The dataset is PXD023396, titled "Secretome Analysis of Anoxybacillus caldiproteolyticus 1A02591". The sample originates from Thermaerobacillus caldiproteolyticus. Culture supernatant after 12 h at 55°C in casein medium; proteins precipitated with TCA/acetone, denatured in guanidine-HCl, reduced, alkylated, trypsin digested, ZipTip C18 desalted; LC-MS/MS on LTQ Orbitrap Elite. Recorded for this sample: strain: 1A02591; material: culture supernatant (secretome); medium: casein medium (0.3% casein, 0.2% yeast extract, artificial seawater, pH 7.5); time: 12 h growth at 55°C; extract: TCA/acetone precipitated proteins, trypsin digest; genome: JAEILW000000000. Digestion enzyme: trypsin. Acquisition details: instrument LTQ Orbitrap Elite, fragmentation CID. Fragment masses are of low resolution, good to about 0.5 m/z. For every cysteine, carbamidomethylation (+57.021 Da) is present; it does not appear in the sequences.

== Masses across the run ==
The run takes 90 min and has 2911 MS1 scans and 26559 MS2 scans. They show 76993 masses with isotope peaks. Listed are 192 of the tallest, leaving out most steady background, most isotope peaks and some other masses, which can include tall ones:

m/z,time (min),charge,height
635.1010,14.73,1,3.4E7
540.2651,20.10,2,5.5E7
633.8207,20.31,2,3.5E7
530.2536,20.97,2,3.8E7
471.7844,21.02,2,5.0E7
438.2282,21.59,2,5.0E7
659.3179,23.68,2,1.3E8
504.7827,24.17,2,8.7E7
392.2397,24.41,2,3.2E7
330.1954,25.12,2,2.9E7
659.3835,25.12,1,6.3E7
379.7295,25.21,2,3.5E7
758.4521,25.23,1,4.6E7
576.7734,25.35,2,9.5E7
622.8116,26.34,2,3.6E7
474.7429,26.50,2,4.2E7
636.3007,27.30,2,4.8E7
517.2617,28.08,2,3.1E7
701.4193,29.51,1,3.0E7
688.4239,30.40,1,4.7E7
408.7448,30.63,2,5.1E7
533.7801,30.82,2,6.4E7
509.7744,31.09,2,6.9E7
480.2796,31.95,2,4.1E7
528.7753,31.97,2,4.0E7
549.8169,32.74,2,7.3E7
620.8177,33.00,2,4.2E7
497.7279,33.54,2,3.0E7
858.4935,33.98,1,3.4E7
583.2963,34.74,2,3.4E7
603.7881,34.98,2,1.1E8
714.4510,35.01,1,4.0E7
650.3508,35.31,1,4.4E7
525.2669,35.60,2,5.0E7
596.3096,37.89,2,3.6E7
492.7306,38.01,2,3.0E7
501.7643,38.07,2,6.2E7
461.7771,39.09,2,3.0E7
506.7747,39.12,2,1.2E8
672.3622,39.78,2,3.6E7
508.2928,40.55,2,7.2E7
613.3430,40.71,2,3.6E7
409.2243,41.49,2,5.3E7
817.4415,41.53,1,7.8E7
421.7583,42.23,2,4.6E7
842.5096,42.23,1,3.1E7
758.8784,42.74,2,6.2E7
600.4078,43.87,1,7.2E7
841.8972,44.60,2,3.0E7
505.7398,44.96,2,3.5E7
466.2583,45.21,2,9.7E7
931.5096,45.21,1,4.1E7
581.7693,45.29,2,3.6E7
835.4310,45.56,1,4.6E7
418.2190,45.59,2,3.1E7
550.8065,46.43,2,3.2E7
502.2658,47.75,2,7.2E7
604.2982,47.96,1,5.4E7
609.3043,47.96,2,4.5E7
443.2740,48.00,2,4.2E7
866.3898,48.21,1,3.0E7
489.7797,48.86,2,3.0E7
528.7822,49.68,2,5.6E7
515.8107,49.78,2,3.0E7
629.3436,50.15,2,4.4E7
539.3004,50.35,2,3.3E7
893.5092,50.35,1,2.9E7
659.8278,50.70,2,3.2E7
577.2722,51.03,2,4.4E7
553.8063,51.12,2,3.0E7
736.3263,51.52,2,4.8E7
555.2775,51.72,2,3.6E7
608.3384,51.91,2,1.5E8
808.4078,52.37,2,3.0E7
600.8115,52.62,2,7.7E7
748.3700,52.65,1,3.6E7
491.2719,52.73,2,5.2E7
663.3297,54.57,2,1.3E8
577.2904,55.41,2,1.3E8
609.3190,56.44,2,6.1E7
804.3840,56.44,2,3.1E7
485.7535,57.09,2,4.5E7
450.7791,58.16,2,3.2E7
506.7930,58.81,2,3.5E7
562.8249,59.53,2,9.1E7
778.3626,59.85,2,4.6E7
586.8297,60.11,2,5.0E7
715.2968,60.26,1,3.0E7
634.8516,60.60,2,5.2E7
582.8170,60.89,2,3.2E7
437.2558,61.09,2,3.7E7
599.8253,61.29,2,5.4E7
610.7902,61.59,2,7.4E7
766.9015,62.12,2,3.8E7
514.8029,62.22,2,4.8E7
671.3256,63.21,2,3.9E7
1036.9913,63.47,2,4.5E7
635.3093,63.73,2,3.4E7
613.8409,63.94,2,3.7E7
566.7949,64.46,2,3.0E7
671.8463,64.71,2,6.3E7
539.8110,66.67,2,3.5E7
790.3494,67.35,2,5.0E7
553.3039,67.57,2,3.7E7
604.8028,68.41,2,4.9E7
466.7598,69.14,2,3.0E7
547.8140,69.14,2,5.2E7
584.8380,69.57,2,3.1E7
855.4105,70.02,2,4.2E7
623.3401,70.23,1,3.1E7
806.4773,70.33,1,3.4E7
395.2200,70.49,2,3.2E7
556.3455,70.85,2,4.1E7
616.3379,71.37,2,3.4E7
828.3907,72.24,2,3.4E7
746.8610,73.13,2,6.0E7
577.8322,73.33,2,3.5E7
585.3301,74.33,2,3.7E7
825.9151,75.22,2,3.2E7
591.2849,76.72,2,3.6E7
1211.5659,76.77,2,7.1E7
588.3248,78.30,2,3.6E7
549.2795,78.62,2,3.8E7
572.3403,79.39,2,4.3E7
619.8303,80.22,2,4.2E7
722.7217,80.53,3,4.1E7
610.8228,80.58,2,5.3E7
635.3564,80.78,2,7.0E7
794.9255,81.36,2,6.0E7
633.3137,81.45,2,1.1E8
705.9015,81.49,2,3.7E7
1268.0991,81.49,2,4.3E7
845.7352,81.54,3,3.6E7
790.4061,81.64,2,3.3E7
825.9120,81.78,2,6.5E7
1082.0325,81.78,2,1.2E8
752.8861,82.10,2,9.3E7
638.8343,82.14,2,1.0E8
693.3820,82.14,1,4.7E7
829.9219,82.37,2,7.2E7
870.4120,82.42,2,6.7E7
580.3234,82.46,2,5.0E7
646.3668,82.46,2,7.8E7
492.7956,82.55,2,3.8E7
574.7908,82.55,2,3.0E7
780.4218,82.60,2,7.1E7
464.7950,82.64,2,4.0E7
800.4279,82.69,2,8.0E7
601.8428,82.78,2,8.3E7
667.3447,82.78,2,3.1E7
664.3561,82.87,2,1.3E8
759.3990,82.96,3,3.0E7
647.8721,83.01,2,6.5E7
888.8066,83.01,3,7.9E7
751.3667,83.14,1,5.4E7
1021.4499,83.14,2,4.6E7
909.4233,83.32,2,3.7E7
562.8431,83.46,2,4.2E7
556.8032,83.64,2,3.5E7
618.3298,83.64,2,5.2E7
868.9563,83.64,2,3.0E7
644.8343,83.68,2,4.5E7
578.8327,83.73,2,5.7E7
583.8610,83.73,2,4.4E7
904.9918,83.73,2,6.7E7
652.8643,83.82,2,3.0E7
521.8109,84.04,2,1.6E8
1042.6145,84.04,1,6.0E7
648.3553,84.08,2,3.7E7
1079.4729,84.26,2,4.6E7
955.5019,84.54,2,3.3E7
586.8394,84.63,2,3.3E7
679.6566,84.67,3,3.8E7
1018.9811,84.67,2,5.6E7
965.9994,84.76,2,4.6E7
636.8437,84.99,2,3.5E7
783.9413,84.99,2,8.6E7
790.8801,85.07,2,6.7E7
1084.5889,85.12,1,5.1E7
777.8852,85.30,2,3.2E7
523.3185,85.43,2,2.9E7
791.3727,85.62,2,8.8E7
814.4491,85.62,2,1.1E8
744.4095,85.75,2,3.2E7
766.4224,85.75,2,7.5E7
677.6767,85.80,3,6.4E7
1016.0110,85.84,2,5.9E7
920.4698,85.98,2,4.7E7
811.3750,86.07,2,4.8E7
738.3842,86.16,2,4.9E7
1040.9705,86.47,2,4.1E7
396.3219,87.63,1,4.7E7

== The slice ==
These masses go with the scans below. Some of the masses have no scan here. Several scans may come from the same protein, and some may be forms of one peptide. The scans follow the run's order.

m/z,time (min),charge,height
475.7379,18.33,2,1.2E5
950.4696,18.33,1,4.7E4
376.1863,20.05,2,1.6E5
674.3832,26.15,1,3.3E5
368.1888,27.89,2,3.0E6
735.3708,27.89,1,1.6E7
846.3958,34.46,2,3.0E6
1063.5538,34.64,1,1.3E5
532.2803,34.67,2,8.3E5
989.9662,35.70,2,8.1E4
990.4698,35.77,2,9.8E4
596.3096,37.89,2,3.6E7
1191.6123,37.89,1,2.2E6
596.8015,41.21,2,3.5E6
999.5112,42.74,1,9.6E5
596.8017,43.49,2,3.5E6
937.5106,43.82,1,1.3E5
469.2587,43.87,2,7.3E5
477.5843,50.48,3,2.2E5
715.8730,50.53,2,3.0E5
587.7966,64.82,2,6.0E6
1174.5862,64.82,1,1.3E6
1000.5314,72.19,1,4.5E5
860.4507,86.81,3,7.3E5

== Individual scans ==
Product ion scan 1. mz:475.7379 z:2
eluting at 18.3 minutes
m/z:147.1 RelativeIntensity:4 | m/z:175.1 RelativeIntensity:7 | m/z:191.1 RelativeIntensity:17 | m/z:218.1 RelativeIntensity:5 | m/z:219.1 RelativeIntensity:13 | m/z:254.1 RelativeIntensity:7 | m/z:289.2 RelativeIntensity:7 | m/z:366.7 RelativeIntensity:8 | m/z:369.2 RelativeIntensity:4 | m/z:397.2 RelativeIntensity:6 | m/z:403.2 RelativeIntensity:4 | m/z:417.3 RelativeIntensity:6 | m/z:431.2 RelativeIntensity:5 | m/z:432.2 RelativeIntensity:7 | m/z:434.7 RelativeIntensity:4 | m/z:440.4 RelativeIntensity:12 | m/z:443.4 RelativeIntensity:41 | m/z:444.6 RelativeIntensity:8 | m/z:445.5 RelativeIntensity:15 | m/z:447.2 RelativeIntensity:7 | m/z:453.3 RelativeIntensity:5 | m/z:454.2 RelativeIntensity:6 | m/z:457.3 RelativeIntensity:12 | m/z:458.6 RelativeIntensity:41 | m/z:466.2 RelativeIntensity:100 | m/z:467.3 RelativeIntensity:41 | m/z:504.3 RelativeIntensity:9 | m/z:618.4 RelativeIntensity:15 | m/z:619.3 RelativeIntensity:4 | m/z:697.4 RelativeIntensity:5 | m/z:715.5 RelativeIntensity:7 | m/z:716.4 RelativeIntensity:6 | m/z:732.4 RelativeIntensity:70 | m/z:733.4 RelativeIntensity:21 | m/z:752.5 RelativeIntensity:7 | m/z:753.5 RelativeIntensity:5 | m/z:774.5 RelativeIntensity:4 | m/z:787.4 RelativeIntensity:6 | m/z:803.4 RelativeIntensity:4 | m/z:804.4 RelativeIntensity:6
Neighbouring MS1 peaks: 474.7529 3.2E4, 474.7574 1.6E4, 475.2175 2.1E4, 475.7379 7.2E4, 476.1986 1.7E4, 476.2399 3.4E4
Fragment assignments: 732.4 is y7; 191.1 is a2; 618.4 is y6; 219.1 is b2; 440.4 is y8 2+; 504.3 is y5; 366.7 is y7 2+; 289.2 is y3; 447.2 is b4; 417.3 is y4; 787.4 is b8-NH3; 804.4 is b8; 218.1 is y2; 147.1 is y1; 619.3 is y6 isotope
Proposed peptide: AFNNSQAAK 0.99

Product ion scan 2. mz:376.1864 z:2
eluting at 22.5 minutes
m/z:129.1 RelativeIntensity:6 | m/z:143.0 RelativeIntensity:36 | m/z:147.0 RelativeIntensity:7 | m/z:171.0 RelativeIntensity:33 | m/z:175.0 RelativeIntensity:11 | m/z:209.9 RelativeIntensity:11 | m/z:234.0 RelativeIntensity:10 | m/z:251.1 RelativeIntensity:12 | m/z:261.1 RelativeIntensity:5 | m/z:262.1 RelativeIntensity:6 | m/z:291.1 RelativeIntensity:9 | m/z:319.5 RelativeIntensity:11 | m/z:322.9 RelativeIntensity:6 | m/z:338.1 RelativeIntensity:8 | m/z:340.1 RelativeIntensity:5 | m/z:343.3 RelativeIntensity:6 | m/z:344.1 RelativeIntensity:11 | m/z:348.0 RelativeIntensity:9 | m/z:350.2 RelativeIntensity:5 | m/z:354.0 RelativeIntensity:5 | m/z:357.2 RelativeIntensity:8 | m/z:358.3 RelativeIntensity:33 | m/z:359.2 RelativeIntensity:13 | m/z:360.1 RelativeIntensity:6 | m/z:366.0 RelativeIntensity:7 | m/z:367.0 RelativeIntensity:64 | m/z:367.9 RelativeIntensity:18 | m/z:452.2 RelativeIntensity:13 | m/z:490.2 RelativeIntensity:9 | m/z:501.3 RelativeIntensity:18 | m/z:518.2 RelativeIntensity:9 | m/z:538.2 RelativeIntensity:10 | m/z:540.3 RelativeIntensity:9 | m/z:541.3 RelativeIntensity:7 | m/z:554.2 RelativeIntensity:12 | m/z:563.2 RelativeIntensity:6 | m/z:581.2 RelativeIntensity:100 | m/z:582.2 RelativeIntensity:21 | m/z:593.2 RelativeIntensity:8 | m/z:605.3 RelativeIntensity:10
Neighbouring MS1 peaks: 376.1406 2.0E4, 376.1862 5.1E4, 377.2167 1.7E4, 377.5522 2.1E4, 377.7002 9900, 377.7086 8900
Fragment assignments: 581.2 is y5; 367.0 is p-H2O 2+; 143.0 is a2; 171.0 is b2; 582.2 is y5 isotope; 452.2 is y4; 234.0 is y2; 605.3 is b6; 490.2 is a5; 518.2 is b5; 291.1 is y5 2+; 147.0 is y1; 129.1 is y1-H2O; 563.2 is y5-H2O
Proposed peptide: GLEM[Oxidation]ASK 0.98

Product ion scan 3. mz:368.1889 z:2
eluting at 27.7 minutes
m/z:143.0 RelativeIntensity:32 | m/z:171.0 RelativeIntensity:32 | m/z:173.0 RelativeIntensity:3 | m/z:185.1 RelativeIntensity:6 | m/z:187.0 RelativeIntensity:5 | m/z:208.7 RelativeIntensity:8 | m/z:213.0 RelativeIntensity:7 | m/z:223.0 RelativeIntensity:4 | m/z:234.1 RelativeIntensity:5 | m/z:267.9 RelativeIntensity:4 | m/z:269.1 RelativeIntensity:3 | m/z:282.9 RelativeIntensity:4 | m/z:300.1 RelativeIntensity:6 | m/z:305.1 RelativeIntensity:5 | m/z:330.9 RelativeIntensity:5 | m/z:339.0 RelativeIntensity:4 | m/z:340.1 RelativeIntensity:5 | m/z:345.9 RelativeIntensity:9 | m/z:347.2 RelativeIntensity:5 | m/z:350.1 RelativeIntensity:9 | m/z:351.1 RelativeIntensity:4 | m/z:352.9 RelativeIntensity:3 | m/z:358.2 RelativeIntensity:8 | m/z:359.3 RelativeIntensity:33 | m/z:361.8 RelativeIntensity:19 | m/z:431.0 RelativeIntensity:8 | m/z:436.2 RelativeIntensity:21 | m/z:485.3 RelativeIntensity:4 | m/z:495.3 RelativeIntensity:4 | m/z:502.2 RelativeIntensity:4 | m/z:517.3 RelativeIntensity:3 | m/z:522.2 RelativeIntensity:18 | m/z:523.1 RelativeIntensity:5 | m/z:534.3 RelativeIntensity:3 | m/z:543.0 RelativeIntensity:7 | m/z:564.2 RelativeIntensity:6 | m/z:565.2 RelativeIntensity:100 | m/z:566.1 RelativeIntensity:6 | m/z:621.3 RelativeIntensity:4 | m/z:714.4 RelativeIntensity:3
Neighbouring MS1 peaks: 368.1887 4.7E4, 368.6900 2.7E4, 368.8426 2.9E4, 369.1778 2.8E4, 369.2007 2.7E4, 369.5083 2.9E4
Relative to scan 2, this peptide measures about 16.00 Da lighter. The peaks in common include that scan's b2 and y2. Moved by the same mass: that scan's b5 to 502.2, y4 to 436.2, y5 to 565.2.
Fragment assignments: 565.2 is y5; 359.3 is p-H2O 2+; 143.0 is a2; 171.0 is b2; 436.2 is y4; 566.1 is y5 isotope; 300.1 is b3; 305.1 is y3; 234.1 is y2; 502.2 is b5
Proposed peptide: GLEMASK 0.98

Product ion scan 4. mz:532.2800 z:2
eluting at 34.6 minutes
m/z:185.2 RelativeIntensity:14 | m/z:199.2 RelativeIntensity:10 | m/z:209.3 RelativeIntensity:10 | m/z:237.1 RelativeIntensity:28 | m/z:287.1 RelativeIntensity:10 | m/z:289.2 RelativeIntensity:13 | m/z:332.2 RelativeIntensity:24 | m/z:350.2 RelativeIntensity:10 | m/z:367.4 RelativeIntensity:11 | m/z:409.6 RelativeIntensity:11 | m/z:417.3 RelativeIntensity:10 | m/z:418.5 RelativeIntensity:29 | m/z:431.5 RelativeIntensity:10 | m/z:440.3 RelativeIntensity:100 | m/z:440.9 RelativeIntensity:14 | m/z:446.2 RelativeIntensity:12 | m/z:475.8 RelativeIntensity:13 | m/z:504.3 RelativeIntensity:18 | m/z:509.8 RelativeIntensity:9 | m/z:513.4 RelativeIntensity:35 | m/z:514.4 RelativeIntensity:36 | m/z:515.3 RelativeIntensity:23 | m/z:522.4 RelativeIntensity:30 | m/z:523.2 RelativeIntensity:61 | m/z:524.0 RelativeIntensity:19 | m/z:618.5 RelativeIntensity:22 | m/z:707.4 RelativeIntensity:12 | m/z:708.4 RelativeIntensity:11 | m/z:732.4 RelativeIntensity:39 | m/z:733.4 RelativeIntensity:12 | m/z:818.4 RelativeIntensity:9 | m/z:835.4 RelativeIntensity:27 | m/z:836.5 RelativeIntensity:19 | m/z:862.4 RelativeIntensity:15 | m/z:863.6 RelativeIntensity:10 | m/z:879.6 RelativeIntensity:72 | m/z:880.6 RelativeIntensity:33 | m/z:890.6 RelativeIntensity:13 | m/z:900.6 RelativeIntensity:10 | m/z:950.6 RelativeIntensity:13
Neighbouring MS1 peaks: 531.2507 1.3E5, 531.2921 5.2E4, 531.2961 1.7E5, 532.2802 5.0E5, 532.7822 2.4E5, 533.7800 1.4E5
Compared with scan 1, this peptide measures about 113.08 Da heavier. Shared peaks include that scan's y3, y4, y5, y6, y7 and y8 2+. Shifted by that mass: scan 1's b2 to 332.2 (b3 here).
Fragment assignments: 440.3 is y8 2+; 879.6 is y8; 523.2 is p-H2O 2+; 732.4 is y7; 880.6 is y8 isotope; 332.2 is b3; 618.5 is y6; 504.3 is y5; 862.4 is y8-NH3; 185.2 is b2; 475.8 is y9 2+; 950.6 is y9; 289.2 is y3; 446.2 is b4; 733.4 is y7 isotope; 863.6 is y8-NH3 isotope; 417.3 is y4
Proposed peptide: LAFNNSQAAK 0.99

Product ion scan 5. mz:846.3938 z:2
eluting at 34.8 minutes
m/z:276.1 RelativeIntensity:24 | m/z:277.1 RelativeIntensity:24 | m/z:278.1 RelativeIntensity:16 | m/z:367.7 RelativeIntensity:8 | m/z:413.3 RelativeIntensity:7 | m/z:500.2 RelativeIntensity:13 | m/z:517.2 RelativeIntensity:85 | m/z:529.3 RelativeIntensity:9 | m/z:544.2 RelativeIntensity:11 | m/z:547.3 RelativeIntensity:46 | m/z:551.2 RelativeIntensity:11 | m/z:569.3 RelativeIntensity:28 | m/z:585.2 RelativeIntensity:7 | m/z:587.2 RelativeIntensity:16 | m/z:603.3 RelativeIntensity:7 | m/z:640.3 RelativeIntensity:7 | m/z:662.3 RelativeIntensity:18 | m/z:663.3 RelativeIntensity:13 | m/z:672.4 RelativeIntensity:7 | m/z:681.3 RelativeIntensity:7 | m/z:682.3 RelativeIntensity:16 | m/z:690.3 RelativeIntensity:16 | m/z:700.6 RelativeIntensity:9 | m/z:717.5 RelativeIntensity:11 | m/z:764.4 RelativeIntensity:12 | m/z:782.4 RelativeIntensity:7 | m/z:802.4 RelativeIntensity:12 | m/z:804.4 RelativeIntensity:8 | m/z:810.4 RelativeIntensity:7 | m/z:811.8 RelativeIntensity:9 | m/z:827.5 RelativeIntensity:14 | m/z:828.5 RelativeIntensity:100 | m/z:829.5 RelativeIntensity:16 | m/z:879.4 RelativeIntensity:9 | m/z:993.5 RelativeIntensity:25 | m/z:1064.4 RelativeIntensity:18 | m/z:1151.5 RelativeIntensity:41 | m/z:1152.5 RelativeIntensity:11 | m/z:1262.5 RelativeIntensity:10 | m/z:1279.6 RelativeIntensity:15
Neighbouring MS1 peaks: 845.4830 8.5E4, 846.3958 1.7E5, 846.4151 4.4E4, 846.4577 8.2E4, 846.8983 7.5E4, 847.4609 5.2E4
Fragment assignments: 1151.5 is y11; 993.5 is y9; 1064.4 is y10; 682.3 is b7-NH3; 1279.6 is y12; 663.3 is y6; 764.4 is y7; 1152.5 is y11 isotope; 1262.5 is y12-NH3; 879.4 is y8; 681.3 is b7-H2O; 413.3 is b4; 782.4 is y15 2+; 640.3 is y12 2+
Proposed peptide: ELAVQSANDTNTSADR 0.99

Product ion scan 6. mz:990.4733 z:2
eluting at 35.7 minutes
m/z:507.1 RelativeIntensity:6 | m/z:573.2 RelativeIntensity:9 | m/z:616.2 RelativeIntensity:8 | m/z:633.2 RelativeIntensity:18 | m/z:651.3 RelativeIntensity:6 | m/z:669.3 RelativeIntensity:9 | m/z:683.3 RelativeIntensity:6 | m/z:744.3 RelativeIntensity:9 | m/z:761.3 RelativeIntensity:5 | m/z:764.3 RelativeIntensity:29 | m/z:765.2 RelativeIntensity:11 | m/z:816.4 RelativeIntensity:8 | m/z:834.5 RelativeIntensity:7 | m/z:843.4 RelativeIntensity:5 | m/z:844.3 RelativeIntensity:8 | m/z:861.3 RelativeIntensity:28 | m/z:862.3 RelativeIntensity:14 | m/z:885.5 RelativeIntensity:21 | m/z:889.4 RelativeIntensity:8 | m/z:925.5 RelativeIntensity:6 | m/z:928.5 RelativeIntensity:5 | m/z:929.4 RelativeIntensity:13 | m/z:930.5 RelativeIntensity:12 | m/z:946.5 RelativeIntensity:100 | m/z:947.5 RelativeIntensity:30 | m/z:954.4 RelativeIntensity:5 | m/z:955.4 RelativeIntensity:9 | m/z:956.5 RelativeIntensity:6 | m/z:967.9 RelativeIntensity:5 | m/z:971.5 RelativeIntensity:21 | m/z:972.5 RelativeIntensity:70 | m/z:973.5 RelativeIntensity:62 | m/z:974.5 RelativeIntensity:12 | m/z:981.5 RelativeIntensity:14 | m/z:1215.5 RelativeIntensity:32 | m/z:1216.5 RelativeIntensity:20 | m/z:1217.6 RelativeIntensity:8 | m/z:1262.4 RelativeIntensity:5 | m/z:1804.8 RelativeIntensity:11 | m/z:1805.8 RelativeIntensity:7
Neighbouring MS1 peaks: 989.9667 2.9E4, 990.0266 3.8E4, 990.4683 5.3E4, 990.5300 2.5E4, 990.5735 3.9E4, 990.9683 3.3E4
Fragment assignments: 1215.5 is b11; 764.3 is y7; 861.3 is y8-H2O; 1216.5 is b11 isotope; 765.2 is y7 isotope; 1804.8 is b17; 573.2 is a5; 1805.8 is b17 isotope; 683.3 is b6-NH3; 1262.4 is y12-NH3
Proposed peptide: MRELAVQSANDTNTSADR as its M+1 isotope 0.60

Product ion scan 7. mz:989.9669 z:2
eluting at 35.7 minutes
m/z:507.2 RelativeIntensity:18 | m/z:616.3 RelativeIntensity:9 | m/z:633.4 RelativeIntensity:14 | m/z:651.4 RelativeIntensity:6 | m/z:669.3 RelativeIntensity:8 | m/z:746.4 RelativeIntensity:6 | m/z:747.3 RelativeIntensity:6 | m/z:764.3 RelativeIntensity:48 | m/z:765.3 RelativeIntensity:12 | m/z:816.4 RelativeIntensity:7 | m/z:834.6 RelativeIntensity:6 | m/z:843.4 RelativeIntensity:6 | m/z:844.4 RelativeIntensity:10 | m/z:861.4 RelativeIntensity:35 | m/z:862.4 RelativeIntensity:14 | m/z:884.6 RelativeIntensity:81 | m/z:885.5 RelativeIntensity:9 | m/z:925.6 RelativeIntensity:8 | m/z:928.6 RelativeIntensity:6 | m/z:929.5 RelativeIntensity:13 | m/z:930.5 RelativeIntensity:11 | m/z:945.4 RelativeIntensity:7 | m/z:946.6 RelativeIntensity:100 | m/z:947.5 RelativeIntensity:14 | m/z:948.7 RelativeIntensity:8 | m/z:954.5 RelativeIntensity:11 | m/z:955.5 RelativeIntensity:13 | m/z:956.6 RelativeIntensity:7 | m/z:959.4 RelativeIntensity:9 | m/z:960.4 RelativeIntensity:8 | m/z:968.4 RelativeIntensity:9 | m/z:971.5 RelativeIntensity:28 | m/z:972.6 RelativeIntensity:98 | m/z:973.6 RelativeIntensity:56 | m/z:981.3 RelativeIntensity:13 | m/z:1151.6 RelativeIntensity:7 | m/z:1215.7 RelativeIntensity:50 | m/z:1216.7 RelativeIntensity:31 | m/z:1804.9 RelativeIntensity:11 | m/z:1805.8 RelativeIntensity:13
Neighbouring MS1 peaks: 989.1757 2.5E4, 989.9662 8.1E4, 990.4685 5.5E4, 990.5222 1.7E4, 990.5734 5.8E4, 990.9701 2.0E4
Fragment assignments: 1215.7 is b11; 764.3 is y7; 861.4 is y8-H2O; 1216.7 is b11 isotope; 862.4 is y8-H2O isotope; 1805.8 is b17 isotope; 981.3 is p-H2O 2+; 765.3 is y7 isotope; 1804.9 is b17; 968.4 is b9-H2O; 1151.6 is y11; 746.4 is y7-H2O
Proposed peptide: MRELAVQSANDTNTSADR 0.60

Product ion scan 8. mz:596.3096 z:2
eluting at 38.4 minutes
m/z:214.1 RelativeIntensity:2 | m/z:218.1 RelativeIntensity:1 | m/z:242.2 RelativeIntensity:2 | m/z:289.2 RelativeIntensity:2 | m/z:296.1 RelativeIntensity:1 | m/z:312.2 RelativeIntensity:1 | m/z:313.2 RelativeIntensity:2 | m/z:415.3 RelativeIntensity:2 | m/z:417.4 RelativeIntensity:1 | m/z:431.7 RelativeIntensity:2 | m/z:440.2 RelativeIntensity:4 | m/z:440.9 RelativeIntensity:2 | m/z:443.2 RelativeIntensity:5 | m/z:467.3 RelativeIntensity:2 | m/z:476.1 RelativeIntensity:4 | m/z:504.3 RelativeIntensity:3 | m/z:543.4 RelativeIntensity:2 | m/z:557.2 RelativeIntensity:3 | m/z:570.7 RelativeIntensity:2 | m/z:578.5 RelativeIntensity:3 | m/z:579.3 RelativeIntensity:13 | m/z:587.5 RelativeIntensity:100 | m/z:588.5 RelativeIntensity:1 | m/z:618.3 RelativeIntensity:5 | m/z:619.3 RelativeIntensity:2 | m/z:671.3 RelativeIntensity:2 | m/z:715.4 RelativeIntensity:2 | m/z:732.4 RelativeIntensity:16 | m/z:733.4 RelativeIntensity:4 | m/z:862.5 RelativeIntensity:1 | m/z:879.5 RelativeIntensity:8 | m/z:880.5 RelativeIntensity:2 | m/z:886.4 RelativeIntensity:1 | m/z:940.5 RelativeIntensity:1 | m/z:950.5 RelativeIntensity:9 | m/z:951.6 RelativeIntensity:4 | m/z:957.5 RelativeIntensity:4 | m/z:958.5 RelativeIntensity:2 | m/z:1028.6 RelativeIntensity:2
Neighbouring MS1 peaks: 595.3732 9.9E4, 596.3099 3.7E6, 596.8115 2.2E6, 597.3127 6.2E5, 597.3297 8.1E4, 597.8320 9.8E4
Relative to scan 4, the neutral mass is about 128.06 Da heavier. Recurring here: that scan's y3, y5, y6, y7, y8, y8 2+ and y9. Shifted by that mass: scan 4's b2 to 313.2 (b3 here).
Fragment assignments: 587.5 is p-H2O 2+; 732.4 is y7; 950.5 is y9; 879.5 is y8; 618.3 is y6; 443.2 is b4-NH3; 957.5 is b9-NH3; 733.4 is y7 isotope; 951.6 is y9 isotope; 440.2 is y8 2+; 504.3 is y5; 557.2 is b5-NH3; 313.2 is b3; 880.5 is y8 isotope; 242.2 is b2; 289.2 is y3; 1028.6 is b10-NH3; 671.3 is b6-NH3; 958.5 is b9-NH3 isotope; 619.3 is y6 isotope
Proposed peptide: QLAFNNSQAAK 0.99

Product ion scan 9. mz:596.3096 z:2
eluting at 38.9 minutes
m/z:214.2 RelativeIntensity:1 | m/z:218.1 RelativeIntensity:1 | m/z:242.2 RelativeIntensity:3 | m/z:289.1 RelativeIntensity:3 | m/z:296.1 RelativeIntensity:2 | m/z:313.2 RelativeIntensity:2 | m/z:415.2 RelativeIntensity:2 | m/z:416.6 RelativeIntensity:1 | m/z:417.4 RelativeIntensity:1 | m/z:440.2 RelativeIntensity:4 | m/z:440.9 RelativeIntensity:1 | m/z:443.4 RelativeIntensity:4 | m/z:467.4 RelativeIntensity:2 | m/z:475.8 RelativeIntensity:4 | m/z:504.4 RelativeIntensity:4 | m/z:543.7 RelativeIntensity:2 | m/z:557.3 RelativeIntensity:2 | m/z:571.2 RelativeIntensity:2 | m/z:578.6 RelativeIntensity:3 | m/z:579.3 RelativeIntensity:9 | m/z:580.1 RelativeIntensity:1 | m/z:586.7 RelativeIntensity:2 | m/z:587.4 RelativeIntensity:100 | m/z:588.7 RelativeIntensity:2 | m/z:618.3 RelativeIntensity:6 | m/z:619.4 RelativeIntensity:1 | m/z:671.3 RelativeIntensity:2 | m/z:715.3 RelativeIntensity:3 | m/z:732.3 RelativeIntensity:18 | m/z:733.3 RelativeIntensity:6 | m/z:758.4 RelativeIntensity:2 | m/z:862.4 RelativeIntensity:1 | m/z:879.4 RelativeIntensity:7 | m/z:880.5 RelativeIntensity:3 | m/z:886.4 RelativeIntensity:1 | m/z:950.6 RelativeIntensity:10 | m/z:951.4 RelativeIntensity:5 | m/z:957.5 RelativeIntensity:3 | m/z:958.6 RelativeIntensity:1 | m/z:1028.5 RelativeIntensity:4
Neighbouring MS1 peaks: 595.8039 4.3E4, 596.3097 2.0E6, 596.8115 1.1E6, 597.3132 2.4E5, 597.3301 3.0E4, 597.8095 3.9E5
The same precursor as scan 8. Recurring here: that scan's b3, y3, y5, y6, y7, y8, y8 2+ and y9.
Fragment assignments: 587.4 is p-H2O 2+; 732.3 is y7; 950.6 is y9; 879.4 is y8; 618.3 is y6; 733.3 is y7 isotope; 951.4 is y9 isotope; 475.8 is y9 2+; 443.4 is b4-NH3; 1028.5 is b10-NH3; 504.4 is y5; 440.2 is y8 2+; 957.5 is b9-NH3; 715.3 is y7-NH3; 242.2 is b2; 880.5 is y8 isotope; 289.1 is y3; 671.3 is b6-NH3; 313.2 is b3; 619.4 is y6 isotope; 958.6 is b9-NH3 isotope
Proposed peptide: QLAFNNSQAAK 0.99

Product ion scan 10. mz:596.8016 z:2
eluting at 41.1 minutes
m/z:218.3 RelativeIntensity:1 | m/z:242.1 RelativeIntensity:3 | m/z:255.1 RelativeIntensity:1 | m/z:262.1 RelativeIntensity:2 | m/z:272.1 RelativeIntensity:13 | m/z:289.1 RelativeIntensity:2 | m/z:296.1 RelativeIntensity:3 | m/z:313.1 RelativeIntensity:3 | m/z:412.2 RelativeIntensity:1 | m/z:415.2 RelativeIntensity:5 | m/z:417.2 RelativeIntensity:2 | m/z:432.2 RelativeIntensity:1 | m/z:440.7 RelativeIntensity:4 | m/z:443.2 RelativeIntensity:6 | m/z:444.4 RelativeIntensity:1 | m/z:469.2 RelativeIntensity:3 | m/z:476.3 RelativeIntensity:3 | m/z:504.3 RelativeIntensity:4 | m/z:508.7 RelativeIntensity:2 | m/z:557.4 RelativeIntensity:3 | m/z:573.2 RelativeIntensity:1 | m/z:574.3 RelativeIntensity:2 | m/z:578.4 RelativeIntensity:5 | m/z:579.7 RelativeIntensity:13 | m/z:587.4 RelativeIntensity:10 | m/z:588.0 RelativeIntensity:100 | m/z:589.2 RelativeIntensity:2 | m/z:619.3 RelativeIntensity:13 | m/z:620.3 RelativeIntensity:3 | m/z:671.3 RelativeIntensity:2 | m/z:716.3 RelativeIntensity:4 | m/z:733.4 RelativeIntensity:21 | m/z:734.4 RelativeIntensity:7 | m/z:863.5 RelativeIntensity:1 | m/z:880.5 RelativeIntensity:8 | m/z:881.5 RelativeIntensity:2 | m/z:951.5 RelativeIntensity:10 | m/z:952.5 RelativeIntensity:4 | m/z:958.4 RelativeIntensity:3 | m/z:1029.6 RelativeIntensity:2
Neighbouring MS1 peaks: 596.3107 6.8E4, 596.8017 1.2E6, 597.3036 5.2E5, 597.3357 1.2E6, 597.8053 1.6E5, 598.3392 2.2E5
Relative to scan 8, the neutral mass is about 0.98 Da heavier. Shared peaks include that scan's b2, b3, y3 and y5.
Fragment assignments: 588.0 is p-H2O 2+; 733.4 is y7; 619.3 is y6; 272.1 is y3-NH3; 951.5 is y9; 880.5 is y8; 734.4 is y7 isotope; 443.2 is b4-NH3; 440.7 is y8 2+; 716.3 is y7-NH3; 952.5 is y9 isotope; 504.3 is y5; 476.3 is y9 2+; 620.3 is y6 isotope; 557.4 is b5-NH3; 958.4 is b9-NH3; 313.1 is b3; 242.1 is b2; 296.1 is b3-NH3; 417.2 is y4; 881.5 is y8 isotope; 289.1 is y3; 574.3 is b5; 671.3 is b6-H2O
Proposed peptide: QLAFNN[Deamidated]SQAAK 0.98

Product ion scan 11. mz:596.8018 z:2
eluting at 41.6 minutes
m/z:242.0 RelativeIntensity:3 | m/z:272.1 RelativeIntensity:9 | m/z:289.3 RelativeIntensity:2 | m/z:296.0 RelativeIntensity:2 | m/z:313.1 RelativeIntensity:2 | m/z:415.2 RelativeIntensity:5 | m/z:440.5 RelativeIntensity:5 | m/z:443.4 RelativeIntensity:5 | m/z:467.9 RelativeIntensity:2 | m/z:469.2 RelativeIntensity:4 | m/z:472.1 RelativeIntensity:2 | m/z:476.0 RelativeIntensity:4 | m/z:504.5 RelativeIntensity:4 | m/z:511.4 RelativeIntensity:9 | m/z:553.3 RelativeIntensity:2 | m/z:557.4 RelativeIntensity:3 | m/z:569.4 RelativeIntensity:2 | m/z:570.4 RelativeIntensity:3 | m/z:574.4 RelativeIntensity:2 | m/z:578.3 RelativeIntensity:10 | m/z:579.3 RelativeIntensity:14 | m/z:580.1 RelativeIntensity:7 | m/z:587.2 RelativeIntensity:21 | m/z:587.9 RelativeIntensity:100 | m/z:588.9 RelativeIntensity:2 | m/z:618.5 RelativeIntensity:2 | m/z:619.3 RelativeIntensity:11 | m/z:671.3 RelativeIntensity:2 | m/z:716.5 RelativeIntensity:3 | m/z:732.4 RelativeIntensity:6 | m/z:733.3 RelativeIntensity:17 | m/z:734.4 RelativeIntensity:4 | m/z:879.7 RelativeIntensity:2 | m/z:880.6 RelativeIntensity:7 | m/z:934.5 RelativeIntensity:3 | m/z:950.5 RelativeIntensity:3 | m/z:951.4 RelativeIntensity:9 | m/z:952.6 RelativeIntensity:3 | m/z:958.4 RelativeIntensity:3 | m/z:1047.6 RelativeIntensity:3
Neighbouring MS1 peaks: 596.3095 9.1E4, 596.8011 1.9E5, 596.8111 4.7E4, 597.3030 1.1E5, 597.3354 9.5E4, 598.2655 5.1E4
Same precursor as scan 10. Recurring here: scan 10's b2, b3, b5, y3, y6, y7, y8 and y9.
Fragment assignments: 587.9 is p-H2O 2+; 733.3 is y7; 619.3 is y6; 951.4 is y9; 272.1 is y3-NH3; 880.6 is y8; 443.4 is b4-NH3; 734.4 is y7 isotope; 242.0 is b2; 1047.6 is y10-NH3; 557.4 is b5-NH3; 958.4 is b9-NH3; 952.6 is y9 isotope; 934.5 is y9-NH3; 313.1 is b3; 296.0 is b3-NH3; 289.3 is y3; 574.4 is b5; 671.3 is b6-H2O
Proposed peptide: QLAFNN[Deamidated]SQAAK 0.90

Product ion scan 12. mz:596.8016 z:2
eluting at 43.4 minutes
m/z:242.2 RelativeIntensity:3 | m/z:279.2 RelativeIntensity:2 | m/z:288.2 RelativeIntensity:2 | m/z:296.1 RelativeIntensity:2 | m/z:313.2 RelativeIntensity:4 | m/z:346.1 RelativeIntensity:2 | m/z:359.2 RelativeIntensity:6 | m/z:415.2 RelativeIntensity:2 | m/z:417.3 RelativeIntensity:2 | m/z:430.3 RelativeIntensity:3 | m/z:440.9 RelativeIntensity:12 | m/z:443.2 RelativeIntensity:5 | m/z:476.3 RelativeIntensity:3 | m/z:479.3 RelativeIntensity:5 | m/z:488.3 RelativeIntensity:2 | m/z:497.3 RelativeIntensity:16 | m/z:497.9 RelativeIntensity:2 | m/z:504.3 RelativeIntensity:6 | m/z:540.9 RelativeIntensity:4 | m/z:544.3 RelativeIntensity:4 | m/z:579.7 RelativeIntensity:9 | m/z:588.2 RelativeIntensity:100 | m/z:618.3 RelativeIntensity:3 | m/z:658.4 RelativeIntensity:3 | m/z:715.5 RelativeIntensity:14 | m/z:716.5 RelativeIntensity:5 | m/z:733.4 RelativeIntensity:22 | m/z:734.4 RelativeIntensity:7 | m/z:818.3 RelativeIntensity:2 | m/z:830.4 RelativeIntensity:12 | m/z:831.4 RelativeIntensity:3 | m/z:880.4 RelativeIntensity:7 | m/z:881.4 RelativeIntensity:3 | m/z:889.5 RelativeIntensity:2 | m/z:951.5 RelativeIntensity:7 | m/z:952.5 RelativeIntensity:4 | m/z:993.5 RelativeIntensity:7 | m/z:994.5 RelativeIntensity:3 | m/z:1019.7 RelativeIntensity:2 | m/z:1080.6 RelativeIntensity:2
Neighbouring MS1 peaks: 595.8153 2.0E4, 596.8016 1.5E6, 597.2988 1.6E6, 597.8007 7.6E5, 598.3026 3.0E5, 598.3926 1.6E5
Same precursor as scan 10, but 2 min later. A modification may sit on another residue here, which would move the fragments between the two sites. The peaks in common include that scan's b3, y4, y5, y7, y8, y8 2+, y9 and y9 2+.
Fragment assignments: 588.2 is p-H2O 2+; 733.4 is y7; 715.5 is y7-H2O; 440.9 is y8 2+; 951.5 is y9; 880.4 is y8; 734.4 is y7 isotope; 504.3 is y5; 443.2 is b4-NH3; 716.5 is y7-H2O isotope; 952.5 is y9 isotope; 313.2 is b3; 618.3 is y6; 881.4 is y8 isotope; 476.3 is y9 2+; 242.2 is b2; 417.3 is y4
Proposed peptide: QLAFN[Deamidated]NSQAAK 0.90 / QLAFNN[Deamidated]SQAAK 0.10
Too few site-determining ions to place the modification firmly.

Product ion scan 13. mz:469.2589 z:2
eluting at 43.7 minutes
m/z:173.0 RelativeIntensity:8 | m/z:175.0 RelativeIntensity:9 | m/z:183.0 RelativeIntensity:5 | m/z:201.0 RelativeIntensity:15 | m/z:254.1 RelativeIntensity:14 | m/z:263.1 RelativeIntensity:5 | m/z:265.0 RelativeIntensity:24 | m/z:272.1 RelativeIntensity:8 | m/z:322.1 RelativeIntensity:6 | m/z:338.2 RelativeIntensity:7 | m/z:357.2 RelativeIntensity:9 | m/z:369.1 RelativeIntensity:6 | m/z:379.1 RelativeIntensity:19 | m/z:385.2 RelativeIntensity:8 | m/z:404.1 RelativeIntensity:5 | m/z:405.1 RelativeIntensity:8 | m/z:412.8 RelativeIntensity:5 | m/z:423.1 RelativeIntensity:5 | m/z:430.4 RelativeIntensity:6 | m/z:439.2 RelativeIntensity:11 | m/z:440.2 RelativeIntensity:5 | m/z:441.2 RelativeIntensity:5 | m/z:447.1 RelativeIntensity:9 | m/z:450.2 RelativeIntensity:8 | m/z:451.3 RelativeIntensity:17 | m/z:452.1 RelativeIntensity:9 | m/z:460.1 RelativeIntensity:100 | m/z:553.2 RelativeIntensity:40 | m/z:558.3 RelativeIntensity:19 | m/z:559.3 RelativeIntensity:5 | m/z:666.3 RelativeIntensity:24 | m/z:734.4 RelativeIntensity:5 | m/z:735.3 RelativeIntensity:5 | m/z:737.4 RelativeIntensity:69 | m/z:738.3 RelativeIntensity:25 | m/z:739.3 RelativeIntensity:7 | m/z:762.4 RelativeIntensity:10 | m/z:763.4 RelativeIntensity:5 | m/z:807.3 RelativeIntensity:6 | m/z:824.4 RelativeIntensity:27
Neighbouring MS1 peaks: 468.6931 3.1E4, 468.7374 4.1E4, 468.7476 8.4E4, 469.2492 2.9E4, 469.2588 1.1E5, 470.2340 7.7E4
Fragment assignments: 460.1 is p-H2O 2+; 737.4 is y6; 553.2 is y4; 824.4 is y7; 738.3 is y6 isotope; 666.3 is y5; 201.0 is b2; 254.1 is b3-H2O; 439.2 is y3; 175.0 is y1; 357.2 is a4; 385.2 is b4; 173.0 is a2; 272.1 is b3; 338.2 is y2; 369.1 is y6 2+; 807.3 is y7-NH3; 763.4 is b7; 183.0 is b2-H2O; 412.8 is y7 2+
Proposed peptide: ISALNTYR 0.99

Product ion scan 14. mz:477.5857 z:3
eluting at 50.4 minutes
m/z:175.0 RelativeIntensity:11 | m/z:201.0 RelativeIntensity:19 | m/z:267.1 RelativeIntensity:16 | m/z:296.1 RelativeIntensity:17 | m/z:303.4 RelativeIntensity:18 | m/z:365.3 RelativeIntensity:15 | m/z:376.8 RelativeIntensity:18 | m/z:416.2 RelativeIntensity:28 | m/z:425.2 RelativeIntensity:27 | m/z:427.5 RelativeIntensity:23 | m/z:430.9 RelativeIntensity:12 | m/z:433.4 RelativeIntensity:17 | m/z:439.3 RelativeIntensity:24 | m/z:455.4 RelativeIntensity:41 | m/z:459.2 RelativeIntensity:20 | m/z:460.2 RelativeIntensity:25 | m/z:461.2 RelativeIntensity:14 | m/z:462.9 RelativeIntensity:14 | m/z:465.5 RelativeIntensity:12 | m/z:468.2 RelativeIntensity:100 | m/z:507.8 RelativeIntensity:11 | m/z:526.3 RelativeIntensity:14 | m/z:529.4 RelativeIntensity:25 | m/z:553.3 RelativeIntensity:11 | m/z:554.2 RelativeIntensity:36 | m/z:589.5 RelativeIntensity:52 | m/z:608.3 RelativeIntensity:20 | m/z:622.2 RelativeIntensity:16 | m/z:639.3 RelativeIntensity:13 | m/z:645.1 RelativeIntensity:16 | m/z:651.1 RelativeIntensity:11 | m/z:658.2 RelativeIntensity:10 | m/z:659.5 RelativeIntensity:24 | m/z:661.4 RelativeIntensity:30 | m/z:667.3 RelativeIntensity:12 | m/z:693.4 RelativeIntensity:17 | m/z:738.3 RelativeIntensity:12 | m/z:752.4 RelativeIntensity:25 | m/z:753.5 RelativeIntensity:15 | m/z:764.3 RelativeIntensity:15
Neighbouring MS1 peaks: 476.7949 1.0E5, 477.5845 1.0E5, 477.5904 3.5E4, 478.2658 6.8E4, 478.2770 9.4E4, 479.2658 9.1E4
Compared with scan 13, the neutral mass is about 493.23 Da heavier. Recurring here: scan 13's y1 and y3. Moved by the same mass, divided by the ion's charge: scan 13's y7 2+ to 659.5 (y11 2+ here).
Fragment assignments: 554.2 is y4; 439.3 is y3; 659.5 is y11 2+; 693.4 is b6; 764.3 is b7; 667.3 is y5; 738.3 is y6; 175.0 is y1
Proposed peptide: IQHNISALN[Deamidated]TYR 0.98

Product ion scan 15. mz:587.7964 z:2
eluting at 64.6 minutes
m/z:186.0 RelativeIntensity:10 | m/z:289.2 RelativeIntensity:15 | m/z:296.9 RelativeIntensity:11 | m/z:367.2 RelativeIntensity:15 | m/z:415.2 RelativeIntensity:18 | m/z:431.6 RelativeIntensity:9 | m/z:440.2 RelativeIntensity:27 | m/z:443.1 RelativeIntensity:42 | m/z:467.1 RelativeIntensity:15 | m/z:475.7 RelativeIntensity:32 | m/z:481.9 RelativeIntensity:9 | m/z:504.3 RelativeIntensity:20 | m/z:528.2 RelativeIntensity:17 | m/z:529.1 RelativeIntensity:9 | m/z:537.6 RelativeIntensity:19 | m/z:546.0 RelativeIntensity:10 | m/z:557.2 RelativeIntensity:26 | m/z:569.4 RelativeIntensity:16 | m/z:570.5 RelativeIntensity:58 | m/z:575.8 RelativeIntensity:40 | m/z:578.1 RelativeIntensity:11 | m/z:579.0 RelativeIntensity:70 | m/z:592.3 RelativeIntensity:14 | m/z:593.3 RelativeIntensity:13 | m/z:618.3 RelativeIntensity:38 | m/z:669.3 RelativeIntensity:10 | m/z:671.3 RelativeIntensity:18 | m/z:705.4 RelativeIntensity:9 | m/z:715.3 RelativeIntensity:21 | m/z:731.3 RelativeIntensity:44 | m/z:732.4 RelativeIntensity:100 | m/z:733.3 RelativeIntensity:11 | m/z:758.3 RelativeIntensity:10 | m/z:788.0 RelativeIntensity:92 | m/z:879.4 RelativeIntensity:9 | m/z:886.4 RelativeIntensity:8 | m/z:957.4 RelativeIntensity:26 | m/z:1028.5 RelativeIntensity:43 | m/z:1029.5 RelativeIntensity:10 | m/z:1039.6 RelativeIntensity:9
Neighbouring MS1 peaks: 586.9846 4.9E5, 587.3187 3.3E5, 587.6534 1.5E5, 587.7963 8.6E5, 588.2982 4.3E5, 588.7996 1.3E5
Against scan 8, this peptide measures about 17.03 Da lighter. The peaks in common include scan 8's y3, y5, y6, y7, y8 and y8 2+.
Fragment assignments: 732.4 is y7; 579.0 is p-H2O 2+; 1028.5 is b10; 443.1 is b4; 618.3 is y6; 475.7 is y9 2+; 440.2 is y8 2+; 957.4 is b9; 557.2 is b5; 715.3 is y7-NH3; 504.3 is y5; 671.3 is b6; 415.2 is a4; 367.2 is y7 2+; 289.2 is y3; 733.3 is y7 isotope; 758.3 is b7; 1029.5 is b10 isotope; 879.4 is y8; 886.4 is b8
Proposed peptide: [Gln->pyro-Glu]-QLAFNNSQAAK 0.99

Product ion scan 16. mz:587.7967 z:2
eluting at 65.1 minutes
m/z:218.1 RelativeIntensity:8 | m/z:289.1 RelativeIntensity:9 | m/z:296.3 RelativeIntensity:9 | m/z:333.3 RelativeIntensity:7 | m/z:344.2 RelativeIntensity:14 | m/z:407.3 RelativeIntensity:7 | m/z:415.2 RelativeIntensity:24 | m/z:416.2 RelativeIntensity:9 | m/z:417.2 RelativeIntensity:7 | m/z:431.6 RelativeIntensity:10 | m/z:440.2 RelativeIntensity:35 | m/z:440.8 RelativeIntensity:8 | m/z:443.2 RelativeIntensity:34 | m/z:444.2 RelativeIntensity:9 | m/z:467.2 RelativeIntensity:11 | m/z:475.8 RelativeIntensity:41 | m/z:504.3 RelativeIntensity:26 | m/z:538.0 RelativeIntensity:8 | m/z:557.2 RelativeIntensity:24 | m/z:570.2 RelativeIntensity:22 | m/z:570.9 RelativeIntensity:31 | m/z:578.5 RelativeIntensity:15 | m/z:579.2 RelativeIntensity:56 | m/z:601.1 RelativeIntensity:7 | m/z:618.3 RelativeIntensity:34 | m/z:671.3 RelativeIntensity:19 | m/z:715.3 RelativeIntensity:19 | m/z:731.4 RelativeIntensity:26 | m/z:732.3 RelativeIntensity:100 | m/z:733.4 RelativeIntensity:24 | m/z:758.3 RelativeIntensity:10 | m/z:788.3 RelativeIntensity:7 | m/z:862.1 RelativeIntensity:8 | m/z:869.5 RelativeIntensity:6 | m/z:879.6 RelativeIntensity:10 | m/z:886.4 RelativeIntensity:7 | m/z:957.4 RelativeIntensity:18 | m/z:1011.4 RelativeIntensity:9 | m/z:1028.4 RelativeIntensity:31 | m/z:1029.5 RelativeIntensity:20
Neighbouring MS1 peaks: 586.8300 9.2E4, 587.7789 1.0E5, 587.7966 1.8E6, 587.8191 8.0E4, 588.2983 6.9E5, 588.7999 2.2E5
The same precursor as scan 15. Shared peaks include that scan's b9, b10, y3, y5, y6, y7, y8 2+ and y9 2+.
Fragment assignments: 732.3 is y7; 579.2 is p-H2O 2+; 475.8 is y9 2+; 440.2 is y8 2+; 618.3 is y6; 443.2 is b4; 1028.4 is b10; 504.3 is y5; 557.2 is b5; 733.4 is y7 isotope; 415.2 is a4; 1029.5 is b10 isotope; 715.3 is y7-NH3; 671.3 is b6; 957.4 is b9; 758.3 is b7; 444.2 is b4 isotope; 289.1 is y3; 1011.4 is b10-NH3; 296.3 is b3; 218.1 is y2; 601.1 is y6-NH3; 417.2 is y4; 886.4 is b8; 869.5 is b8-NH3
Proposed peptide: [Gln->pyro-Glu]-QLAFNNSQAAK 0.99

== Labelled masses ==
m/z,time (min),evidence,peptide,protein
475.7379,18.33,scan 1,AFNNSQAAK,Flagellin (A0A7W0BXJ9)
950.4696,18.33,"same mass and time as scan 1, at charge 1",AFNNSQAAK,Flagellin (A0A7W0BXJ9)
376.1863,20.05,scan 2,GLEM[Oxidation]ASK,Flagellin (A0A7W0BXJ9)
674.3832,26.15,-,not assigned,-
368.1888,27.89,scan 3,GLEMASK,Flagellin (A0A7W0BXJ9)
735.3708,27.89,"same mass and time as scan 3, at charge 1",GLEMASK,Flagellin (A0A7W0BXJ9)
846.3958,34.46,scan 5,ELAVQSANDTNTSADR,Flagellin (A0A7W0BXJ9)
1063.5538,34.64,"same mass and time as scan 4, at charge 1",LAFNNSQAAK,Flagellin (A0A7W0BXJ9)
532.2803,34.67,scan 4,LAFNNSQAAK,Flagellin (A0A7W0BXJ9)
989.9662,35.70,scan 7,MRELAVQSANDTNTSADR (uncertain),"Flagellin (A0A7W0BXJ9), if the peptide is right"
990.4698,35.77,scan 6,MRELAVQSANDTNTSADR as its M+1 isotope (uncertain),"Flagellin (A0A7W0BXJ9), if the peptide is right"
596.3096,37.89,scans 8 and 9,QLAFNNSQAAK,Flagellin (A0A7W0BXJ9)
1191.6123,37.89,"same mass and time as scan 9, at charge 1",QLAFNNSQAAK,Flagellin (A0A7W0BXJ9)
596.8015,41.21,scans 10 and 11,QLAFNN[Deamidated]SQAAK,Flagellin (A0A7W0BXJ9)
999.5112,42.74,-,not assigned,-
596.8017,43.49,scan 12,QLAFN[Deamidated]NSQAAK (site uncertain),Flagellin (A0A7W0BXJ9)
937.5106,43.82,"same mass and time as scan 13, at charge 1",ISALNTYR,Flagellin (A0A7W0BXJ9)
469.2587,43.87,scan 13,ISALNTYR,Flagellin (A0A7W0BXJ9)
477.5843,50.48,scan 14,IQHNISALN[Deamidated]TYR,Flagellin (A0A7W0BXJ9)
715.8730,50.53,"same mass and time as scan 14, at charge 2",IQHNISALN[Deamidated]TYR,Flagellin (A0A7W0BXJ9)
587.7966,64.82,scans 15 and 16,[Gln->pyro-Glu]-QLAFNNSQAAK,Flagellin (A0A7W0BXJ9)
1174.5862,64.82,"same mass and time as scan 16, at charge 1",[Gln->pyro-Glu]-QLAFNNSQAAK,Flagellin (A0A7W0BXJ9)
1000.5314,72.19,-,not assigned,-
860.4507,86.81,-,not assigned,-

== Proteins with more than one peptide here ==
- Scans 1, 2, 3, 4, 5, 8, 9, 10, 11, 12, 13, 14, 15 and 16: 7 peptides of Flagellin (HNR31_001396, A0A7W0BXJ9, Thermaerobacillus caldiproteolyticus). These scans cover residues 3-25, 58-64 and 92-107 of its 270 residues. Scans 6 and 7 may belong here too.